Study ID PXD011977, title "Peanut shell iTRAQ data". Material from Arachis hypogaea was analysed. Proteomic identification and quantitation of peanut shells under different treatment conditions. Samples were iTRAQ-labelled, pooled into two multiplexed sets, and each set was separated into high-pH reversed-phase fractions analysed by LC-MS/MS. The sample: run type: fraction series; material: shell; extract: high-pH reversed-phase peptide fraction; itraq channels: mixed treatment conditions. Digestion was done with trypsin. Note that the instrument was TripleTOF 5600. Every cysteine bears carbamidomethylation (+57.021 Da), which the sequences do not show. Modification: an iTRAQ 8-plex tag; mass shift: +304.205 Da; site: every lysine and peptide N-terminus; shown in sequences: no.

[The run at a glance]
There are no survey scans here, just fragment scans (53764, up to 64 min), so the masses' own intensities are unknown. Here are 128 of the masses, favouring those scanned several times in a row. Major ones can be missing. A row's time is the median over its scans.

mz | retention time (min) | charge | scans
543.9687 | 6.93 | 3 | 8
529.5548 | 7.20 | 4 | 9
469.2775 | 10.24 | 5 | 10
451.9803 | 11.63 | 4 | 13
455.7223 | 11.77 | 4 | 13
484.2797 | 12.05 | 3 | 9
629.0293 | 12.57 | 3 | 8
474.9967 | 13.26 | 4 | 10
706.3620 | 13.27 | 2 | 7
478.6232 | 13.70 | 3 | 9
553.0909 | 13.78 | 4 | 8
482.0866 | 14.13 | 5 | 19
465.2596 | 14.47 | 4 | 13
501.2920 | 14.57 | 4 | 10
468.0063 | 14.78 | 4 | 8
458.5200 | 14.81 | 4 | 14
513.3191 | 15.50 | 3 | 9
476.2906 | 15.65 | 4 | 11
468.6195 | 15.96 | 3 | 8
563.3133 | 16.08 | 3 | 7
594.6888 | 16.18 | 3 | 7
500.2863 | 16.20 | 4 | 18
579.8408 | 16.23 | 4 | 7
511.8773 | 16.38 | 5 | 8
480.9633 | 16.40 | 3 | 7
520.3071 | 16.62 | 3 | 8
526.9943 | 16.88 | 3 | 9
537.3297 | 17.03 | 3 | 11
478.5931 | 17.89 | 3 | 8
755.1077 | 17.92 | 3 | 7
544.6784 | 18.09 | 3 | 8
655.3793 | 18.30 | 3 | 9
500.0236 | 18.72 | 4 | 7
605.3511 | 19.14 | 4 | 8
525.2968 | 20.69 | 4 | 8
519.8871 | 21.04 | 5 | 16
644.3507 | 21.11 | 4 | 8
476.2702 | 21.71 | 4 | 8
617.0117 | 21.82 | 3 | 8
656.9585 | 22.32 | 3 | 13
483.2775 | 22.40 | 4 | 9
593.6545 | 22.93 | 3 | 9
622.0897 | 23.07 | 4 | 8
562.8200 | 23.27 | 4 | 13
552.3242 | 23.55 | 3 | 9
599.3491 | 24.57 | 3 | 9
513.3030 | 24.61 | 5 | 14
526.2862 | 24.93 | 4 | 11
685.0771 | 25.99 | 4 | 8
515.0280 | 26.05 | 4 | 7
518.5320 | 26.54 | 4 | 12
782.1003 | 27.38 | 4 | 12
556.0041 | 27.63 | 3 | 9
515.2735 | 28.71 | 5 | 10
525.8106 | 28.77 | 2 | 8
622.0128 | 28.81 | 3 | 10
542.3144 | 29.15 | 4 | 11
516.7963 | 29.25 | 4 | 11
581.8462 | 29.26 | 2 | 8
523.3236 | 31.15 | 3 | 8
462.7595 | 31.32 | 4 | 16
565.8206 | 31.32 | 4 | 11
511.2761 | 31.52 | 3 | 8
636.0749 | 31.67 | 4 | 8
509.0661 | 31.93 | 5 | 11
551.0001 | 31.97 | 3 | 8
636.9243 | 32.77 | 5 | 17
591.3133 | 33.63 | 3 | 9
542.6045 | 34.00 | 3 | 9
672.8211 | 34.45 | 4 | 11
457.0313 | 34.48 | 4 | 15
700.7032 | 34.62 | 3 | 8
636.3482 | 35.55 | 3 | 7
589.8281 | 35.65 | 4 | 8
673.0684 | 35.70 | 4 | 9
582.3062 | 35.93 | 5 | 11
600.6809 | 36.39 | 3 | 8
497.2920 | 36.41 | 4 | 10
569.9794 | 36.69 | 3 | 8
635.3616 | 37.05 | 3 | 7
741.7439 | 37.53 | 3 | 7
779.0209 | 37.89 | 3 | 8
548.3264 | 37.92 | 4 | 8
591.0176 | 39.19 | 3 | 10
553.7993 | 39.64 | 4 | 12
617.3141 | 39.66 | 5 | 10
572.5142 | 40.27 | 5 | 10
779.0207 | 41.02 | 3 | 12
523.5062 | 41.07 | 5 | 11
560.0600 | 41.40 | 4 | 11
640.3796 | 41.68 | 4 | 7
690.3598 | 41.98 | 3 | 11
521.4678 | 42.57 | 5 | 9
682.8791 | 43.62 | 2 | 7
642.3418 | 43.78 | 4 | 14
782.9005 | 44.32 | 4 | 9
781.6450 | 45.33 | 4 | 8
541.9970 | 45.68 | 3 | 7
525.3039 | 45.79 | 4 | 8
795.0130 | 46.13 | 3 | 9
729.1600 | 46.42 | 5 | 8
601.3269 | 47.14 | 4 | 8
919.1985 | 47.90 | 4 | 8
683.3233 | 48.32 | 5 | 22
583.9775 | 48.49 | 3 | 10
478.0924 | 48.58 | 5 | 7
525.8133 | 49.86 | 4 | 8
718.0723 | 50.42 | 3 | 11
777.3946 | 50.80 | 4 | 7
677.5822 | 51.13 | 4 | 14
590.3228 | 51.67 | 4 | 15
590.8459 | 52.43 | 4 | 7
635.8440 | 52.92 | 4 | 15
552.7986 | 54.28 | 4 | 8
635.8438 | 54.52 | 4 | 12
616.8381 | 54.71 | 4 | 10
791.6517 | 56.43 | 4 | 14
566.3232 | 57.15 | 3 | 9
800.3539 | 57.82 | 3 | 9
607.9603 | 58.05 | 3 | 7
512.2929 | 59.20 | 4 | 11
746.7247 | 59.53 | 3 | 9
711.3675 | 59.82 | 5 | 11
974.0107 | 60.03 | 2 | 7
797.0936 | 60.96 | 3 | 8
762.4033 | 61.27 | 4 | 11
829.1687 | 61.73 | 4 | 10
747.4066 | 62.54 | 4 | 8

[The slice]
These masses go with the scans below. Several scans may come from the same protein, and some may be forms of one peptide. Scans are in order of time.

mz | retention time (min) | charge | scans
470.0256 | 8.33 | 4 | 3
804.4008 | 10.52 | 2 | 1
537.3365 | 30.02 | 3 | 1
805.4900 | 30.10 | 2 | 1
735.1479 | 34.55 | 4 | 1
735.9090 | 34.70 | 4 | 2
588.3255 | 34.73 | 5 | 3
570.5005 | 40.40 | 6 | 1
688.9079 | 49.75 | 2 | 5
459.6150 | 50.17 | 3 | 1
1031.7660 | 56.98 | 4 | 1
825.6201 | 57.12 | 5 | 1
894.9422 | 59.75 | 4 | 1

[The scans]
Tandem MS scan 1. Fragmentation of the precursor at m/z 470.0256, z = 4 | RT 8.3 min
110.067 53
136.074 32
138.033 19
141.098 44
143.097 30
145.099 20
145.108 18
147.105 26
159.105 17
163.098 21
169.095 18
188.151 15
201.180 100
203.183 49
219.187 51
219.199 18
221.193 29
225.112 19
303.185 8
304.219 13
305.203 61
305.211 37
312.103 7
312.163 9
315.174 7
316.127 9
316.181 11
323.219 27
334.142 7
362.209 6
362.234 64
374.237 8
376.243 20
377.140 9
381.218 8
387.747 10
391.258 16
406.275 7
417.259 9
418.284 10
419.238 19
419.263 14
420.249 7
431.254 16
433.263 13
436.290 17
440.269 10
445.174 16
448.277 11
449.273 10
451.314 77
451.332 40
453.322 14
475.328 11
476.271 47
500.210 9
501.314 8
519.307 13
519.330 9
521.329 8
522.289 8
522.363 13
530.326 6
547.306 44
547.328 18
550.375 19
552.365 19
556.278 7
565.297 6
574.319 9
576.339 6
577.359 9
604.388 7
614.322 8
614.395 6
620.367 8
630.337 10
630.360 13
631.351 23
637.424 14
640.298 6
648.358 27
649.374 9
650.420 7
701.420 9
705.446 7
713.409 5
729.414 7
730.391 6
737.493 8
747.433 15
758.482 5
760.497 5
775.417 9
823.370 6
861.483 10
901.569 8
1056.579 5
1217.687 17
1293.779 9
Ion assignments: y1+ (451.314); y3+ (637.424); y4++ (387.747); y5++ (431.254); y8+ (1217.687); b1+ (362.234); b2+ (419.263); b3+ (547.306); b5+ (775.417); a2+ (391.258); a3+ (519.330); a5+ (747.433); cleaved tag (305.211)
Peptide call: GGQIDLQSHSVK
Certainty: almost certain

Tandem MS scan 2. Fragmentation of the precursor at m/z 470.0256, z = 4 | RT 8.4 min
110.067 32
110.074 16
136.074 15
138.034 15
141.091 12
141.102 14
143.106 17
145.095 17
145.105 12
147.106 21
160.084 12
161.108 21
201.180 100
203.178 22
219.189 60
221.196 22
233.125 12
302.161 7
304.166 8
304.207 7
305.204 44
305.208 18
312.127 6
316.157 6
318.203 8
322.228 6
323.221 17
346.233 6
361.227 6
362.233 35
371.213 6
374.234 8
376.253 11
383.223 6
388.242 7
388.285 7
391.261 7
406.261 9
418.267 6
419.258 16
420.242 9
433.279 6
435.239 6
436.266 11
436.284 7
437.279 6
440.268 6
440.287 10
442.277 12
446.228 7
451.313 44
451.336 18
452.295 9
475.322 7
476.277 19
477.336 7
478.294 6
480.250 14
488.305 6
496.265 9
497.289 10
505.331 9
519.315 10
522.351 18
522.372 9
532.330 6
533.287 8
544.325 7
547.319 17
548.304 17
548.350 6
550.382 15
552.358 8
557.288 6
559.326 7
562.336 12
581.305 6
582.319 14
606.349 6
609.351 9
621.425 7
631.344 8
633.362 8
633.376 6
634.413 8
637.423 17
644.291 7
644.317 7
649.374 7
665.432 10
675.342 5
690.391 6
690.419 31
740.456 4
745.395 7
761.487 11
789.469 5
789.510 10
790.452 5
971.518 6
The same precursor as scan 1 and at about the same time. The peaks in common include scan 1's b1+, b2+, b3+, y1+ and y3+.
Ion assignments: y1+ (451.313); y2+ (550.382); y3+ (637.423); y8++ (609.351); b1+ (362.233); b2+ (419.258); b3+ (547.319); a2+ (391.261); a3+ (519.315); imm. H (110.074)
Peptide call: GGQIDLQSHSVK
Certainty: highly likely

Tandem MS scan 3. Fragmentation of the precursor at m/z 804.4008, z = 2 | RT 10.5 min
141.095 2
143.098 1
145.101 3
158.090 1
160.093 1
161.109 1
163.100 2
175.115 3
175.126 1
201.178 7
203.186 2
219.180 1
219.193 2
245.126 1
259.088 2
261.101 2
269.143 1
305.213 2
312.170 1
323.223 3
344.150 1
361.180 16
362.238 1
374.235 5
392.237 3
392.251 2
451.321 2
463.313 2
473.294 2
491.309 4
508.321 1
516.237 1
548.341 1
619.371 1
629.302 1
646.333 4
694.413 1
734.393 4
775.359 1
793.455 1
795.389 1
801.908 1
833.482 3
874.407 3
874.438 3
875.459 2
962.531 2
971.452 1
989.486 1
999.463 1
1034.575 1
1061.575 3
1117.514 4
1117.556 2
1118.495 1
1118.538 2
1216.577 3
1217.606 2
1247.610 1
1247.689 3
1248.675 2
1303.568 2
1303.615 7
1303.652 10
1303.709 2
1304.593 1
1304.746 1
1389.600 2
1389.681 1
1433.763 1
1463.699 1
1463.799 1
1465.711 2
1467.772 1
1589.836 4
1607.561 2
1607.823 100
Ion assignments: y3+ (361.180); y7+ (775.359); y8+ (874.438); y11+ (1117.514); y12+ (1216.577); b1+ (392.251); b2+ (491.309); b3+ (548.341); b4+ (619.371); b5+ (734.393); b6+ (833.482); b8+ (1061.575); y1-NH3+ (158.090); y3-NH3+ (344.150); y9-H2O+ (971.452); b2-H2O+ (473.294); a2+ (463.313); precursor+ (1607.823); cleaved tag (305.213)
Peptide call: SVGADVEVADGER
Certainty: almost certain

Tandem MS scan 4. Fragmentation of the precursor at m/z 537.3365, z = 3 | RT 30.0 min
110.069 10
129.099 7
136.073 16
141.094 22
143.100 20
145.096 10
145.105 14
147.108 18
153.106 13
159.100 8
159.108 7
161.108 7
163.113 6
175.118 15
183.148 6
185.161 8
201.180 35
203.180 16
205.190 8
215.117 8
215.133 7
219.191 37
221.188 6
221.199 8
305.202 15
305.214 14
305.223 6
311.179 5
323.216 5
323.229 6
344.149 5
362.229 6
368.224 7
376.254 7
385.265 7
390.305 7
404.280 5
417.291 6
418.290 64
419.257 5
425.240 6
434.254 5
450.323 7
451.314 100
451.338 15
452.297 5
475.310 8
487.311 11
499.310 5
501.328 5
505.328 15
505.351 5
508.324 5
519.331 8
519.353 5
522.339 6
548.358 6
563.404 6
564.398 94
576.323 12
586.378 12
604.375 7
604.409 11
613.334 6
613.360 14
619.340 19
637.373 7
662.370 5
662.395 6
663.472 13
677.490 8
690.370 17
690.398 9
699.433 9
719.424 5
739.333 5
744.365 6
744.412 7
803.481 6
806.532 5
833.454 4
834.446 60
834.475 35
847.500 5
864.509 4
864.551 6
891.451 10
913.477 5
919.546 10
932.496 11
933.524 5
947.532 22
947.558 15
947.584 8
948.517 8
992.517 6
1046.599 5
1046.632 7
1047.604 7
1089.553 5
Ion assignments: y1+ (451.314); y2+ (564.398); y3+ (663.472); b1+ (418.290); b2+ (505.328); b4+ (719.424); b5+ (834.446); b6+ (947.532); b7+ (1046.599); b2-H2O+ (487.311); b3-H2O+ (586.378); a1+ (390.305); cleaved tag (305.214)
Peptide call: ISVN(deam)DLVIK
Certainty: almost certain

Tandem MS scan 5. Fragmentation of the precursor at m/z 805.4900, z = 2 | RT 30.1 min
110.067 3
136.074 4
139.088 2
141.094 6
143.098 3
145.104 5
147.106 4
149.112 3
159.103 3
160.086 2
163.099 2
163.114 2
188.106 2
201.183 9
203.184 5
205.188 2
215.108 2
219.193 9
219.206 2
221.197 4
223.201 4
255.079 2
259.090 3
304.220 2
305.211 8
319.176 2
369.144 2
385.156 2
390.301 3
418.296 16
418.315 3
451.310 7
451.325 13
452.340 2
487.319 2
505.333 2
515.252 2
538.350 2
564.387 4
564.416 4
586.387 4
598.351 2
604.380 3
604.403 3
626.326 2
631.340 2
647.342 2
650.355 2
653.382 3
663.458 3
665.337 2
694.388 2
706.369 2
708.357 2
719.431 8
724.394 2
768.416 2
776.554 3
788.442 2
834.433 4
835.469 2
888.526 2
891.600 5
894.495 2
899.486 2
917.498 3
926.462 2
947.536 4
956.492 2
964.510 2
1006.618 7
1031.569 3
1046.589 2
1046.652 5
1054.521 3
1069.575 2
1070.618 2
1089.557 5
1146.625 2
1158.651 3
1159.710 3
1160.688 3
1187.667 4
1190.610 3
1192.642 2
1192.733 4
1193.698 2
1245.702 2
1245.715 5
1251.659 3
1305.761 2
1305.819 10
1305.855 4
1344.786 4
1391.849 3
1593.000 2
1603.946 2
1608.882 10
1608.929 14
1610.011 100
The same neutral mass as scan 4, in a different charge state and at about the same time. The peaks in common include that scan's b1+, b2+, b4+, b6+, b7+, y1+ and y3+.
Ion assignments: y1+ (451.325); y2+ (564.416); y3+ (663.458); y4+ (776.554); y5+ (891.600); y6+ (1006.618); y8+ (1192.733); b1+ (418.296); b2+ (505.333); b3+ (604.403); b4+ (719.431); b6+ (947.536); b7+ (1046.589); b8+ (1159.710); b2-H2O+ (487.319); b3-H2O+ (586.387); a1+ (390.301); precursor+ (1610.011)
Peptide call: ISVN(deam)DLVIK
Certainty: almost certain

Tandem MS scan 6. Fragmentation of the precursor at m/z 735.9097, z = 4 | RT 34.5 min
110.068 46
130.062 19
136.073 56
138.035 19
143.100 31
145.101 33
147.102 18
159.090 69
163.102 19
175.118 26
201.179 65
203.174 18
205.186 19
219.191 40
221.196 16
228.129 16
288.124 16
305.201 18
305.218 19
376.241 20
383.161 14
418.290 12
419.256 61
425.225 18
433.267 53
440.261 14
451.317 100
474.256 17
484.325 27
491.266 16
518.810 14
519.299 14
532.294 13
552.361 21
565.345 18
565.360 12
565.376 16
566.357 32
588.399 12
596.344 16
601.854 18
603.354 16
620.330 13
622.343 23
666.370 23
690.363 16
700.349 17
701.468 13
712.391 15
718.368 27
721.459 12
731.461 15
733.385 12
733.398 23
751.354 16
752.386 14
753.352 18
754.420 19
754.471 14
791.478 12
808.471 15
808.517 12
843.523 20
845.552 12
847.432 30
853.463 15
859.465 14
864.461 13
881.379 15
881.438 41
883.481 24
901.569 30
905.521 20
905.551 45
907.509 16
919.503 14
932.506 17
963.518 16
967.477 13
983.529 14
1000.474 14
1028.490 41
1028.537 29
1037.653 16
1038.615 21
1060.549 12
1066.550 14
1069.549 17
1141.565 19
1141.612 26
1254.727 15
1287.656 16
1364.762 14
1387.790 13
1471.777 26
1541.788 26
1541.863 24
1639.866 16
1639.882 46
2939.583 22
Ion assignments: nothing assigned
Peptide call: not identified

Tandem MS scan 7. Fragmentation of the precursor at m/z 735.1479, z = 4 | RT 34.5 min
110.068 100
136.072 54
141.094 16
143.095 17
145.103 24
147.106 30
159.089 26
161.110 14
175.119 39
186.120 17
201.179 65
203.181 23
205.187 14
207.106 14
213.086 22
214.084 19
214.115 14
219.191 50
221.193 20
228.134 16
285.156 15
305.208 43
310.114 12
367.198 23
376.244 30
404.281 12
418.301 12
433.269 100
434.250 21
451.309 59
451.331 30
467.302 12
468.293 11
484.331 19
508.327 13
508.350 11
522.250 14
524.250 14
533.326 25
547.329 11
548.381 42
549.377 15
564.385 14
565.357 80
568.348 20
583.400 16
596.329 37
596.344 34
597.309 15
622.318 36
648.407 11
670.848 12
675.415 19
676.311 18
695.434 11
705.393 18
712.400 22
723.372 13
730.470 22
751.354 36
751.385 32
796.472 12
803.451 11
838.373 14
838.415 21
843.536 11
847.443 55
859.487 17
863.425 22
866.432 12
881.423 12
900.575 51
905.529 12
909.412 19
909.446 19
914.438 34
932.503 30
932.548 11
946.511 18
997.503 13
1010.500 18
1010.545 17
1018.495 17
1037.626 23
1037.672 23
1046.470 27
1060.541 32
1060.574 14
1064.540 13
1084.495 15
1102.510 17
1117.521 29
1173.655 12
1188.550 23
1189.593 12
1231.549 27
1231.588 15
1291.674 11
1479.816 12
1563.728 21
Ion assignments: y1+ (175.119); y4+ (484.331); y5+ (583.400); y6+ (730.470); y7+ (843.536); y8+ (900.575); y9+ (1037.626); b1+ (433.269); b2+ (596.329); b3++ (367.198); b4+ (847.443); b5+ (946.511); b6+ (1060.541); b7+ (1173.655); y4-NH3+ (467.302); b15-H2O++ (1010.500); a2+ (568.348); a3+ (705.393); int(NVA) (285.156); int(DHG) (310.114)
Peptide call: QYHNVNINVAVQTDHGLFVPVIR
Certainty: almost certain

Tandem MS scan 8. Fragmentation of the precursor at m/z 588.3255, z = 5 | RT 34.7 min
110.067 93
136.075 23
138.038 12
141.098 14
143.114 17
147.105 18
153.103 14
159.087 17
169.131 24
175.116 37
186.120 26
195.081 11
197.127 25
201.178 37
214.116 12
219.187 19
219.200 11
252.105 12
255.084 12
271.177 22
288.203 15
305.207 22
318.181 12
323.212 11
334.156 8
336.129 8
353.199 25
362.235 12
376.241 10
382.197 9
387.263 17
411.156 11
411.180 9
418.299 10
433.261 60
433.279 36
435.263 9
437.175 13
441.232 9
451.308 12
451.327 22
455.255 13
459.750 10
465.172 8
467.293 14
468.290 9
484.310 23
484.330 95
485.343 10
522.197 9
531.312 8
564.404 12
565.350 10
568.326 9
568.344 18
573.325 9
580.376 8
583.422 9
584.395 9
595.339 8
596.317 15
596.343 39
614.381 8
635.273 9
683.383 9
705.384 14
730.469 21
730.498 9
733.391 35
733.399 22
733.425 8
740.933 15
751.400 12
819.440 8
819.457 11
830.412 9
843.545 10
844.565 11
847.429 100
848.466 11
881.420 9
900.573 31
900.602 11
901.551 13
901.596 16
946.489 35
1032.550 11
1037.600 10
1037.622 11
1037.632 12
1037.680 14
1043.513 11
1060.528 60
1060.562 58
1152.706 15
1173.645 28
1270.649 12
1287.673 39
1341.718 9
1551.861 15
Same neutral mass as scan 7, at another charge and at about the same time. Recurring here: scan 7's b6+, b7+, y1+, y4+, y6+, y7+, y8+ and y9+.
Ion assignments: y1+ (175.116); y2+ (288.203); y4+ (484.330); y6+ (730.469); y7+ (843.545); y8+ (900.573); y9+ (1037.622); y14+ (1551.861); b1+ (433.279); b2+ (596.343); b3+ (733.391); b4+ (847.429); b5+ (946.489); b6+ (1060.562); b7+ (1173.645); b8+ (1287.673); y2-NH3+ (271.177); y4-NH3+ (467.293); y10-NH3++ (568.326); b4-NH3+ (830.412); b6-NH3+ (1043.513); b8-NH3+ (1270.649); a2+ (568.344); a4+ (819.440); a6+ (1032.550); int(GLF) (318.181); imm. Y (136.075)
Peptide call: QYHNVNINVAVQTDHGLFVPVIR
Certainty: almost certain

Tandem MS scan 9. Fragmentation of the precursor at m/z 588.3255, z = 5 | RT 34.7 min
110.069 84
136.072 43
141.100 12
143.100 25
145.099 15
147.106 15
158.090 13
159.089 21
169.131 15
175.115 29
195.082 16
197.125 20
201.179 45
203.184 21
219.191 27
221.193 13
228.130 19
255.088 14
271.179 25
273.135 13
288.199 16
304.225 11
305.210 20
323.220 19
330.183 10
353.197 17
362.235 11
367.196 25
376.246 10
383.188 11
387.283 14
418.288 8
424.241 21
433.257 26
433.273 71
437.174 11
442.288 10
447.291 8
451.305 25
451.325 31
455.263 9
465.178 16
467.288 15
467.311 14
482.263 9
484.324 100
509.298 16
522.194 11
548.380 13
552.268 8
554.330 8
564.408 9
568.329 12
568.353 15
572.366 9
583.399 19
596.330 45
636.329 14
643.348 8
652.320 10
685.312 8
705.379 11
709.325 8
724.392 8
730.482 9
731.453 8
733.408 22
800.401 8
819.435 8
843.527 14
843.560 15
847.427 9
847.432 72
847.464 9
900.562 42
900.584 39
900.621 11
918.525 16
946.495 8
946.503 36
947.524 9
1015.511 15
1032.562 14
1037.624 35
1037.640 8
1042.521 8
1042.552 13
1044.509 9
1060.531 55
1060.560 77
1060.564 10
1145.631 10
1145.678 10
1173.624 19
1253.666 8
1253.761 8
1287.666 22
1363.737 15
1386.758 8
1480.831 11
Same precursor as scan 8 and at about the same time. Shared peaks include scan 8's b6+, b7+, b8+, y2+, y4+, y7+, y8+ and y9+.
Ion assignments: y2+ (288.199); y4+ (484.324); y5+ (583.399); y7+ (843.560); y8+ (900.562); y9+ (1037.624); y13+ (1480.831); b1+ (433.273); b2+ (596.330); b3+ (733.408); b3++ (367.196); b4+ (847.432); b5+ (946.503); b6+ (1060.560); b7+ (1173.624); b8+ (1287.666); b9+ (1386.758); y1-NH3+ (158.090); y2-NH3+ (271.179); y12-H2O+ (1363.737); b6-H2O+ (1042.552); a2+ (568.329); a4+ (819.435); a7+ (1145.631); imm. H (110.069); cleaved tag (305.210)
Peptide call: QYHNVNINVAVQTDHGLFVPVIR
Certainty: almost certain

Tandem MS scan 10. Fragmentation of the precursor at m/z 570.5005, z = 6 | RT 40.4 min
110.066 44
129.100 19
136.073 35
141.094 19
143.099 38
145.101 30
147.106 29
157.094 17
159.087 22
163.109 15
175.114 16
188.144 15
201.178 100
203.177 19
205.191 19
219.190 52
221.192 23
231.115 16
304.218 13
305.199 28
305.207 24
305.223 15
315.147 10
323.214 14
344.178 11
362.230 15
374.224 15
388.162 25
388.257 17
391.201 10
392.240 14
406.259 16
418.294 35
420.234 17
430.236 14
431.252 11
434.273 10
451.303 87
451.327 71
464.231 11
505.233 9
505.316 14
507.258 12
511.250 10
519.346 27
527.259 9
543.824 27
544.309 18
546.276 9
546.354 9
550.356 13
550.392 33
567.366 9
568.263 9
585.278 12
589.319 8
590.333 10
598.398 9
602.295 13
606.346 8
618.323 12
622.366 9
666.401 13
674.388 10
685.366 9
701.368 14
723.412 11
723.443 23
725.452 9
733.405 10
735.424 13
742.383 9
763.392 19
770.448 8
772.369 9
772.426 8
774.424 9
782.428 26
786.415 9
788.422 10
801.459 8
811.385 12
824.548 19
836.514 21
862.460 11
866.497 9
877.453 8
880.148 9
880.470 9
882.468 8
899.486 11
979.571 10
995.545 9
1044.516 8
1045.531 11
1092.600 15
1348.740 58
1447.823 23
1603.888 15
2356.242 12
Ion assignments: y1+ (451.327); y2+ (550.392); b1+ (392.240); b2+ (824.548); b4++ (543.824); b6+ (1348.740); b7+ (1447.823); b9+ (1603.888); b15+++ (786.415); b10-NH3++ (862.460)
Peptide call: SKFDFDVVGHYARPEVLSLVVK
Certainty: highly likely

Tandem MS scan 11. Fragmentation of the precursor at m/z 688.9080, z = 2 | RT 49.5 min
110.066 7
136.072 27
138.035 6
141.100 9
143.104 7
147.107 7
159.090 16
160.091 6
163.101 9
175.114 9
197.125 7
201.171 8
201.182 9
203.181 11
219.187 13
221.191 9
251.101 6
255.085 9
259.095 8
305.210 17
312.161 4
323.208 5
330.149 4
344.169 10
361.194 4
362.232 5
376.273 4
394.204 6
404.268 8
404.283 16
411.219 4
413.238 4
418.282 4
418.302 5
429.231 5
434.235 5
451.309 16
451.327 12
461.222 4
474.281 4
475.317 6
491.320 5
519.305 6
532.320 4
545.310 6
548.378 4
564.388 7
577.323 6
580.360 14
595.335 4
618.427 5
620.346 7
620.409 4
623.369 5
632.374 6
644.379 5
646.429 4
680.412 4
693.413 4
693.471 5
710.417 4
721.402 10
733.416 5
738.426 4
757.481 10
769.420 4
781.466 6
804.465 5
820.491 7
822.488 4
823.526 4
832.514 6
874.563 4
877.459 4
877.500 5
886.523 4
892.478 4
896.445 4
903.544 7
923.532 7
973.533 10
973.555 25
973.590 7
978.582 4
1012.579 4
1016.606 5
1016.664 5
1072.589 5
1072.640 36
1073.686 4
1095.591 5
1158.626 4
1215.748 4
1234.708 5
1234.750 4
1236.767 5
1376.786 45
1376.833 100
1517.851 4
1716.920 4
Ion assignments: y2+ (361.194); y3+ (474.281); y4+ (545.310); y5+ (644.379); y6+ (757.481); y7+ (886.523); y8+ (973.555); b1+ (404.283); b2+ (491.320); b3+ (620.346); b5+ (832.514); b6+ (903.544); y2-NH3+ (344.169); precursor-NH3++ (680.412); imm. W (159.090)
Peptide call: VSEIVAIWR
Certainty: almost certain

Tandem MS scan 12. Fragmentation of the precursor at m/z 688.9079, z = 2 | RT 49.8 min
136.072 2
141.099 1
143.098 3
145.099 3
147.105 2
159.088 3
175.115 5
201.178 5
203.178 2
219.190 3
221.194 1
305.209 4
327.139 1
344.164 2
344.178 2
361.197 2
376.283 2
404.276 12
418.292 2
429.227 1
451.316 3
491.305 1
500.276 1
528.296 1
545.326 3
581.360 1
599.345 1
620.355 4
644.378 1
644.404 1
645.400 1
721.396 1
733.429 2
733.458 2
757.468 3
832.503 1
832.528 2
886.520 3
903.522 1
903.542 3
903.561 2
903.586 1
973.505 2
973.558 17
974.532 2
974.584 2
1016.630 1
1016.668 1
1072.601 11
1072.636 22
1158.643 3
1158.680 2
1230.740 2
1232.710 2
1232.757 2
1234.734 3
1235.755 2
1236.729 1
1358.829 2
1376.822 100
Same precursor as scan 11 and at about the same time. Shared peaks include that scan's b3+, b5+, b6+, y2+, y5+, y6+, y7+ and y8+.
Ion assignments: y2+ (361.197); y4+ (545.326); y5+ (644.378); y6+ (757.468); y7+ (886.520); y8+ (973.558); b1+ (404.276); b2+ (491.305); b3+ (620.355); b4+ (733.429); b5+ (832.503); b6+ (903.542); b7+ (1016.630); y2-NH3+ (344.178); y4-NH3+ (528.296); a1+ (376.283); precursor+ (1376.822); cleaved tag (305.209)
Peptide call: VSEIVAIWR
Certainty: almost certain

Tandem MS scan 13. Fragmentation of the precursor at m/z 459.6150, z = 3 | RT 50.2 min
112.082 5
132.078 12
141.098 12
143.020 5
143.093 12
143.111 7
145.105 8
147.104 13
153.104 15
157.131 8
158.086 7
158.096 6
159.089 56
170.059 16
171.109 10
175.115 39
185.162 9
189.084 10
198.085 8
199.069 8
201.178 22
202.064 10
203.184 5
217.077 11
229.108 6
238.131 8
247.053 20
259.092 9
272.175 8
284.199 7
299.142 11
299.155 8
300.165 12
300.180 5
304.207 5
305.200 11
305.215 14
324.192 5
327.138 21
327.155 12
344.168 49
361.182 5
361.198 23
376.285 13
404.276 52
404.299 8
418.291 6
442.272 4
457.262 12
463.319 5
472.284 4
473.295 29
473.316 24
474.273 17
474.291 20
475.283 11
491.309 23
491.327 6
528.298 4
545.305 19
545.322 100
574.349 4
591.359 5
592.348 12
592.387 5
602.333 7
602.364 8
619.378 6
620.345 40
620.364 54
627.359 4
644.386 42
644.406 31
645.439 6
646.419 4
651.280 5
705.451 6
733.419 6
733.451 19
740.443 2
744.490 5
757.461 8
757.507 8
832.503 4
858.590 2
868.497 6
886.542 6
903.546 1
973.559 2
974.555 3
The same neutral mass as scan 11, in a different charge state. Recurring here: that scan's b2+, b5+, b6+, y2+, y3+, y4+, y5+ and y8+.
Ion assignments: y1+ (175.115); y2+ (361.198); y3+ (474.291); y4+ (545.322); y5+ (644.386); y6+ (757.461); y8+ (973.559); b1+ (404.276); b2+ (491.309); b3+ (620.364); b4+ (733.451); b5+ (832.503); b6+ (903.546); y2-NH3+ (344.168); y3-NH3+ (457.262); y4-NH3+ (528.298); y5-NH3+ (627.359); y6-NH3+ (740.443); y7-H2O+ (868.497); b2-H2O+ (473.295); b3-H2O+ (602.333); a1+ (376.285); a2+ (463.319)
Peptide call: VSEIVAIWR
Certainty: almost certain

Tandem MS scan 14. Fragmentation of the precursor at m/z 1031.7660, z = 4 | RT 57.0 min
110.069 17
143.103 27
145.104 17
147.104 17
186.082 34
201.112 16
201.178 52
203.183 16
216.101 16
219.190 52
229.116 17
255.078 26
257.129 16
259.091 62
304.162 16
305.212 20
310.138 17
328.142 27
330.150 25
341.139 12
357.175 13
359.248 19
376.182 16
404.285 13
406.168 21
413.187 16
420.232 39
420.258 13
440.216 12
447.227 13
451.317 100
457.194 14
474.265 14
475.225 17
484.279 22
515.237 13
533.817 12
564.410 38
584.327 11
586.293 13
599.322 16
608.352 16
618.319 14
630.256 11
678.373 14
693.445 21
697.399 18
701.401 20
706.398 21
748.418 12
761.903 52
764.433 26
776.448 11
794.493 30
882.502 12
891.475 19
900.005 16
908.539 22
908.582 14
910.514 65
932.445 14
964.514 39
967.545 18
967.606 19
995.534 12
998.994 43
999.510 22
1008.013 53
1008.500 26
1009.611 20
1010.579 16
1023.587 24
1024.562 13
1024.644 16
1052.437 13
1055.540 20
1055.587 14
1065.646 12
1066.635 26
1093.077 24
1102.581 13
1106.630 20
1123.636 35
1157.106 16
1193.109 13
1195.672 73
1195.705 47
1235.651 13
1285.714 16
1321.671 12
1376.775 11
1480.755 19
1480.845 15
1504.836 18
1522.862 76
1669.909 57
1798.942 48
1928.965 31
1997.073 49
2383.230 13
Ion assignments: y1+ (451.317); y2+ (564.410); y3+ (693.445); y4+ (794.493); y5+ (908.539); y7+ (1123.636); y10+ (1480.755); y15+ (1997.073); y16++ (1055.587); y27+++ (1235.651); b1+ (420.232); b3++ (484.279); b4+ (1066.635); b4++ (533.817); b5+ (1195.672); b7++ (697.399); b8++ (761.903); b9+ (1669.909); b10+ (1798.942); b12++ (1008.013); b14++ (1093.077); b15++ (1157.106); y8-NH3++ (618.319); b7-NH3+ (1376.775); b8-H2O+ (1504.836); b12-H2O++ (998.994); b12-NH3++ (999.510); b13-H2O++ (1055.540); int(ALFD) (447.227); int(EPTE) (457.194); int(KDVE) (776.448); cleaved tag (305.212)
Peptide call: DKDVEPTEFEESIGQALFDLENTNTELK
Certainty: almost certain

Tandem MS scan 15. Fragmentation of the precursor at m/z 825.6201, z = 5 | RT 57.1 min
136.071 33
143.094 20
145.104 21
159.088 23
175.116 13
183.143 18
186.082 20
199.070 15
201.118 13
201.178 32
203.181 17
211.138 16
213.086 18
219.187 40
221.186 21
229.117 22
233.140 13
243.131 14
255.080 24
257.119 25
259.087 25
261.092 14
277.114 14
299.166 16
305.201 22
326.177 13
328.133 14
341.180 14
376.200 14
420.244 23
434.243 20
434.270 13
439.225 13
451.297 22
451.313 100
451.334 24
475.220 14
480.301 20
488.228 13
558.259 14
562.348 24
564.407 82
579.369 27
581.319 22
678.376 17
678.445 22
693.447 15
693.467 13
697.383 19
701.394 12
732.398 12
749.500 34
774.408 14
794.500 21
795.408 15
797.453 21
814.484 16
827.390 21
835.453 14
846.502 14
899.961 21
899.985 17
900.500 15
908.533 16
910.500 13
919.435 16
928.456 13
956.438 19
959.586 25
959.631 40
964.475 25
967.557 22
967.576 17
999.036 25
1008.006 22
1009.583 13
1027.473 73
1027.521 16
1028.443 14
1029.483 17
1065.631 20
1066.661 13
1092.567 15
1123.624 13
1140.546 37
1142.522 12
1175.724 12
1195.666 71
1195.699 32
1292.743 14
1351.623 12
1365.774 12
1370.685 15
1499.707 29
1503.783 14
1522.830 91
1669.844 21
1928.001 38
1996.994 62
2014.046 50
Same neutral mass as scan 14, at another charge and at about the same time. The peaks in common include that scan's b7++, b12++, y1+, y2+, y3+, y4+, y5+ and y7+.
Ion assignments: y1+ (451.313); y2+ (564.407); y3+ (693.447); y4+ (794.500); y5+ (908.533); y6+ (1009.583); y7+ (1123.624); y9+ (1365.774); y15++ (999.036); b1+ (420.244); b3+ (967.576); b5+ (1195.666); b6+ (1292.743); b7++ (697.383); b8+ (1522.830); b9++ (835.453); b10++ (899.961); b11+ (1928.001); b11++ (964.475); b12++ (1008.006); b12-H2O+ (1996.994); int(PTEF) (475.220)
Peptide call: DKDVEPTEFEESIGQALFDLENTNTELK
Certainty: almost certain

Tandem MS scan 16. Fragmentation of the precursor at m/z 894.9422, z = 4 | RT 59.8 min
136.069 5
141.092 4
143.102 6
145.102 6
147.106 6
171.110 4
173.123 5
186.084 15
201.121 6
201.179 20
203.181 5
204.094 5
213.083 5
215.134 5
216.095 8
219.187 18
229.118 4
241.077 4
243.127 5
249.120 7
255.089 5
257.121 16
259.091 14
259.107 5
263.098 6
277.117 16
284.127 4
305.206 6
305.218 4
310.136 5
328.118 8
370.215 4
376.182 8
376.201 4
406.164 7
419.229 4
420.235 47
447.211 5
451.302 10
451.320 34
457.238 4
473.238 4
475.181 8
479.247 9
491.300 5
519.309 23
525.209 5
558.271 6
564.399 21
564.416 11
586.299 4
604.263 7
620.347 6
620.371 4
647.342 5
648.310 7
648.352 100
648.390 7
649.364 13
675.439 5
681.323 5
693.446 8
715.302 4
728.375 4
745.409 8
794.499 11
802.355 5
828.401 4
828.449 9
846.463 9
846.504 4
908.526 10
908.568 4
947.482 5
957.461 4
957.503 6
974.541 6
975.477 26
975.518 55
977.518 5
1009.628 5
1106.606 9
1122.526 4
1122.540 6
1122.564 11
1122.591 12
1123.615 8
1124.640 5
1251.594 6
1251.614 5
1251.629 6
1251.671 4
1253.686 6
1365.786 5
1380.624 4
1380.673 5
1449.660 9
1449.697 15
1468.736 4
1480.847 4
Against scan 14, this peptide measures about 547.30 Da lighter. Shared peaks include scan 14's b1+, y1+, y2+, y3+, y4+, y5+ and y7+.
Ion assignments: y1+ (451.320); y2+ (564.399); y3+ (693.446); y4+ (794.499); y5+ (908.526); y7+ (1123.615); b1+ (420.235); b2+ (519.309); b3+ (648.352); b4+ (745.409); b5+ (846.463); b6+ (975.477); b7+ (1122.564); b8+ (1251.614); b9+ (1380.624); y3-H2O+ (675.439); y7-NH3+ (1106.606); b5-H2O+ (828.449); b10-H2O+ (1449.660); a3+ (620.347); int(EFE) (406.164); int(PTEFE) (604.263)
Peptide call: DVEPTEFEESIGQALFDLENTNTELK
Certainty: almost certain

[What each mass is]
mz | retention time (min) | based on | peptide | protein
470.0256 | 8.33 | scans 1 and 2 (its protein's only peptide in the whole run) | GGQIDLQSHSVK | Srp40 C-terminal domain-containing protein (A0A445AUU6) (rests on one peptide)
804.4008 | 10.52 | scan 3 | SVGADVEVADGER | Coatomer subunit beta' (A0A445CII9)
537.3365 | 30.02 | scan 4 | ISVN(deam)DLVIK | Acetyltransferase component of pyruvate dehydrogenase complex (A0A444XGN0)
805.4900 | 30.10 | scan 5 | ISVN(deam)DLVIK | Acetyltransferase component of pyruvate dehydrogenase complex (A0A444XGN0)
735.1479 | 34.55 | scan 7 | QYHNVNINVAVQTDHGLFVPVIR | Acetyltransferase component of pyruvate dehydrogenase complex (A0A444XGN0)
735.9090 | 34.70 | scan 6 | not assigned | -
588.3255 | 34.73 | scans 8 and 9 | QYHNVNINVAVQTDHGLFVPVIR | Acetyltransferase component of pyruvate dehydrogenase complex (A0A444XGN0)
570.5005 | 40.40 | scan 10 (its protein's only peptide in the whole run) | SKFDFDVVGHYARPEVLSLVVK | 3-cyanoalanine hydratase (A0A445A437) (rests on one peptide)
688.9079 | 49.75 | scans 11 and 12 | VSEIVAIWR | Coatomer subunit beta' (A0A445CII9)
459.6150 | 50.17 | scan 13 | VSEIVAIWR | Coatomer subunit beta' (A0A445CII9)
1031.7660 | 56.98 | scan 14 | DKDVEPTEFEESIGQALFDLENTNTELK | 40S ribosomal protein S7 (A0A445D2N6)
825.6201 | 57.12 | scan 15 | DKDVEPTEFEESIGQALFDLENTNTELK | 40S ribosomal protein S7 (A0A445D2N6)
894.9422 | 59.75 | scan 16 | DVEPTEFEESIGQALFDLENTNTELK | 40S ribosomal protein S7 (A0A445D2N6)

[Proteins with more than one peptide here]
- Scans 3, 11, 12 and 13: 2 peptides of Coatomer subunit beta' (Ahy_A07g037365, A0A445CII9). These scans cover residues 374-386 and 812-820 of its 863 residues.
- Scans 4, 5, 7, 8 and 9: 2 peptides of Acetyltransferase component of pyruvate dehydrogenase complex (Ahy_B09g095838, A0A444XGN0). These scans cover residues 369-377 and 400-422 of its 543 residues.
- Scans 14, 15 and 16: 2 peptides of 40S ribosomal protein S7 (Ahy_A05g023014, A0A445D2N6). These scans cover residues 11-38 of its 191 residues.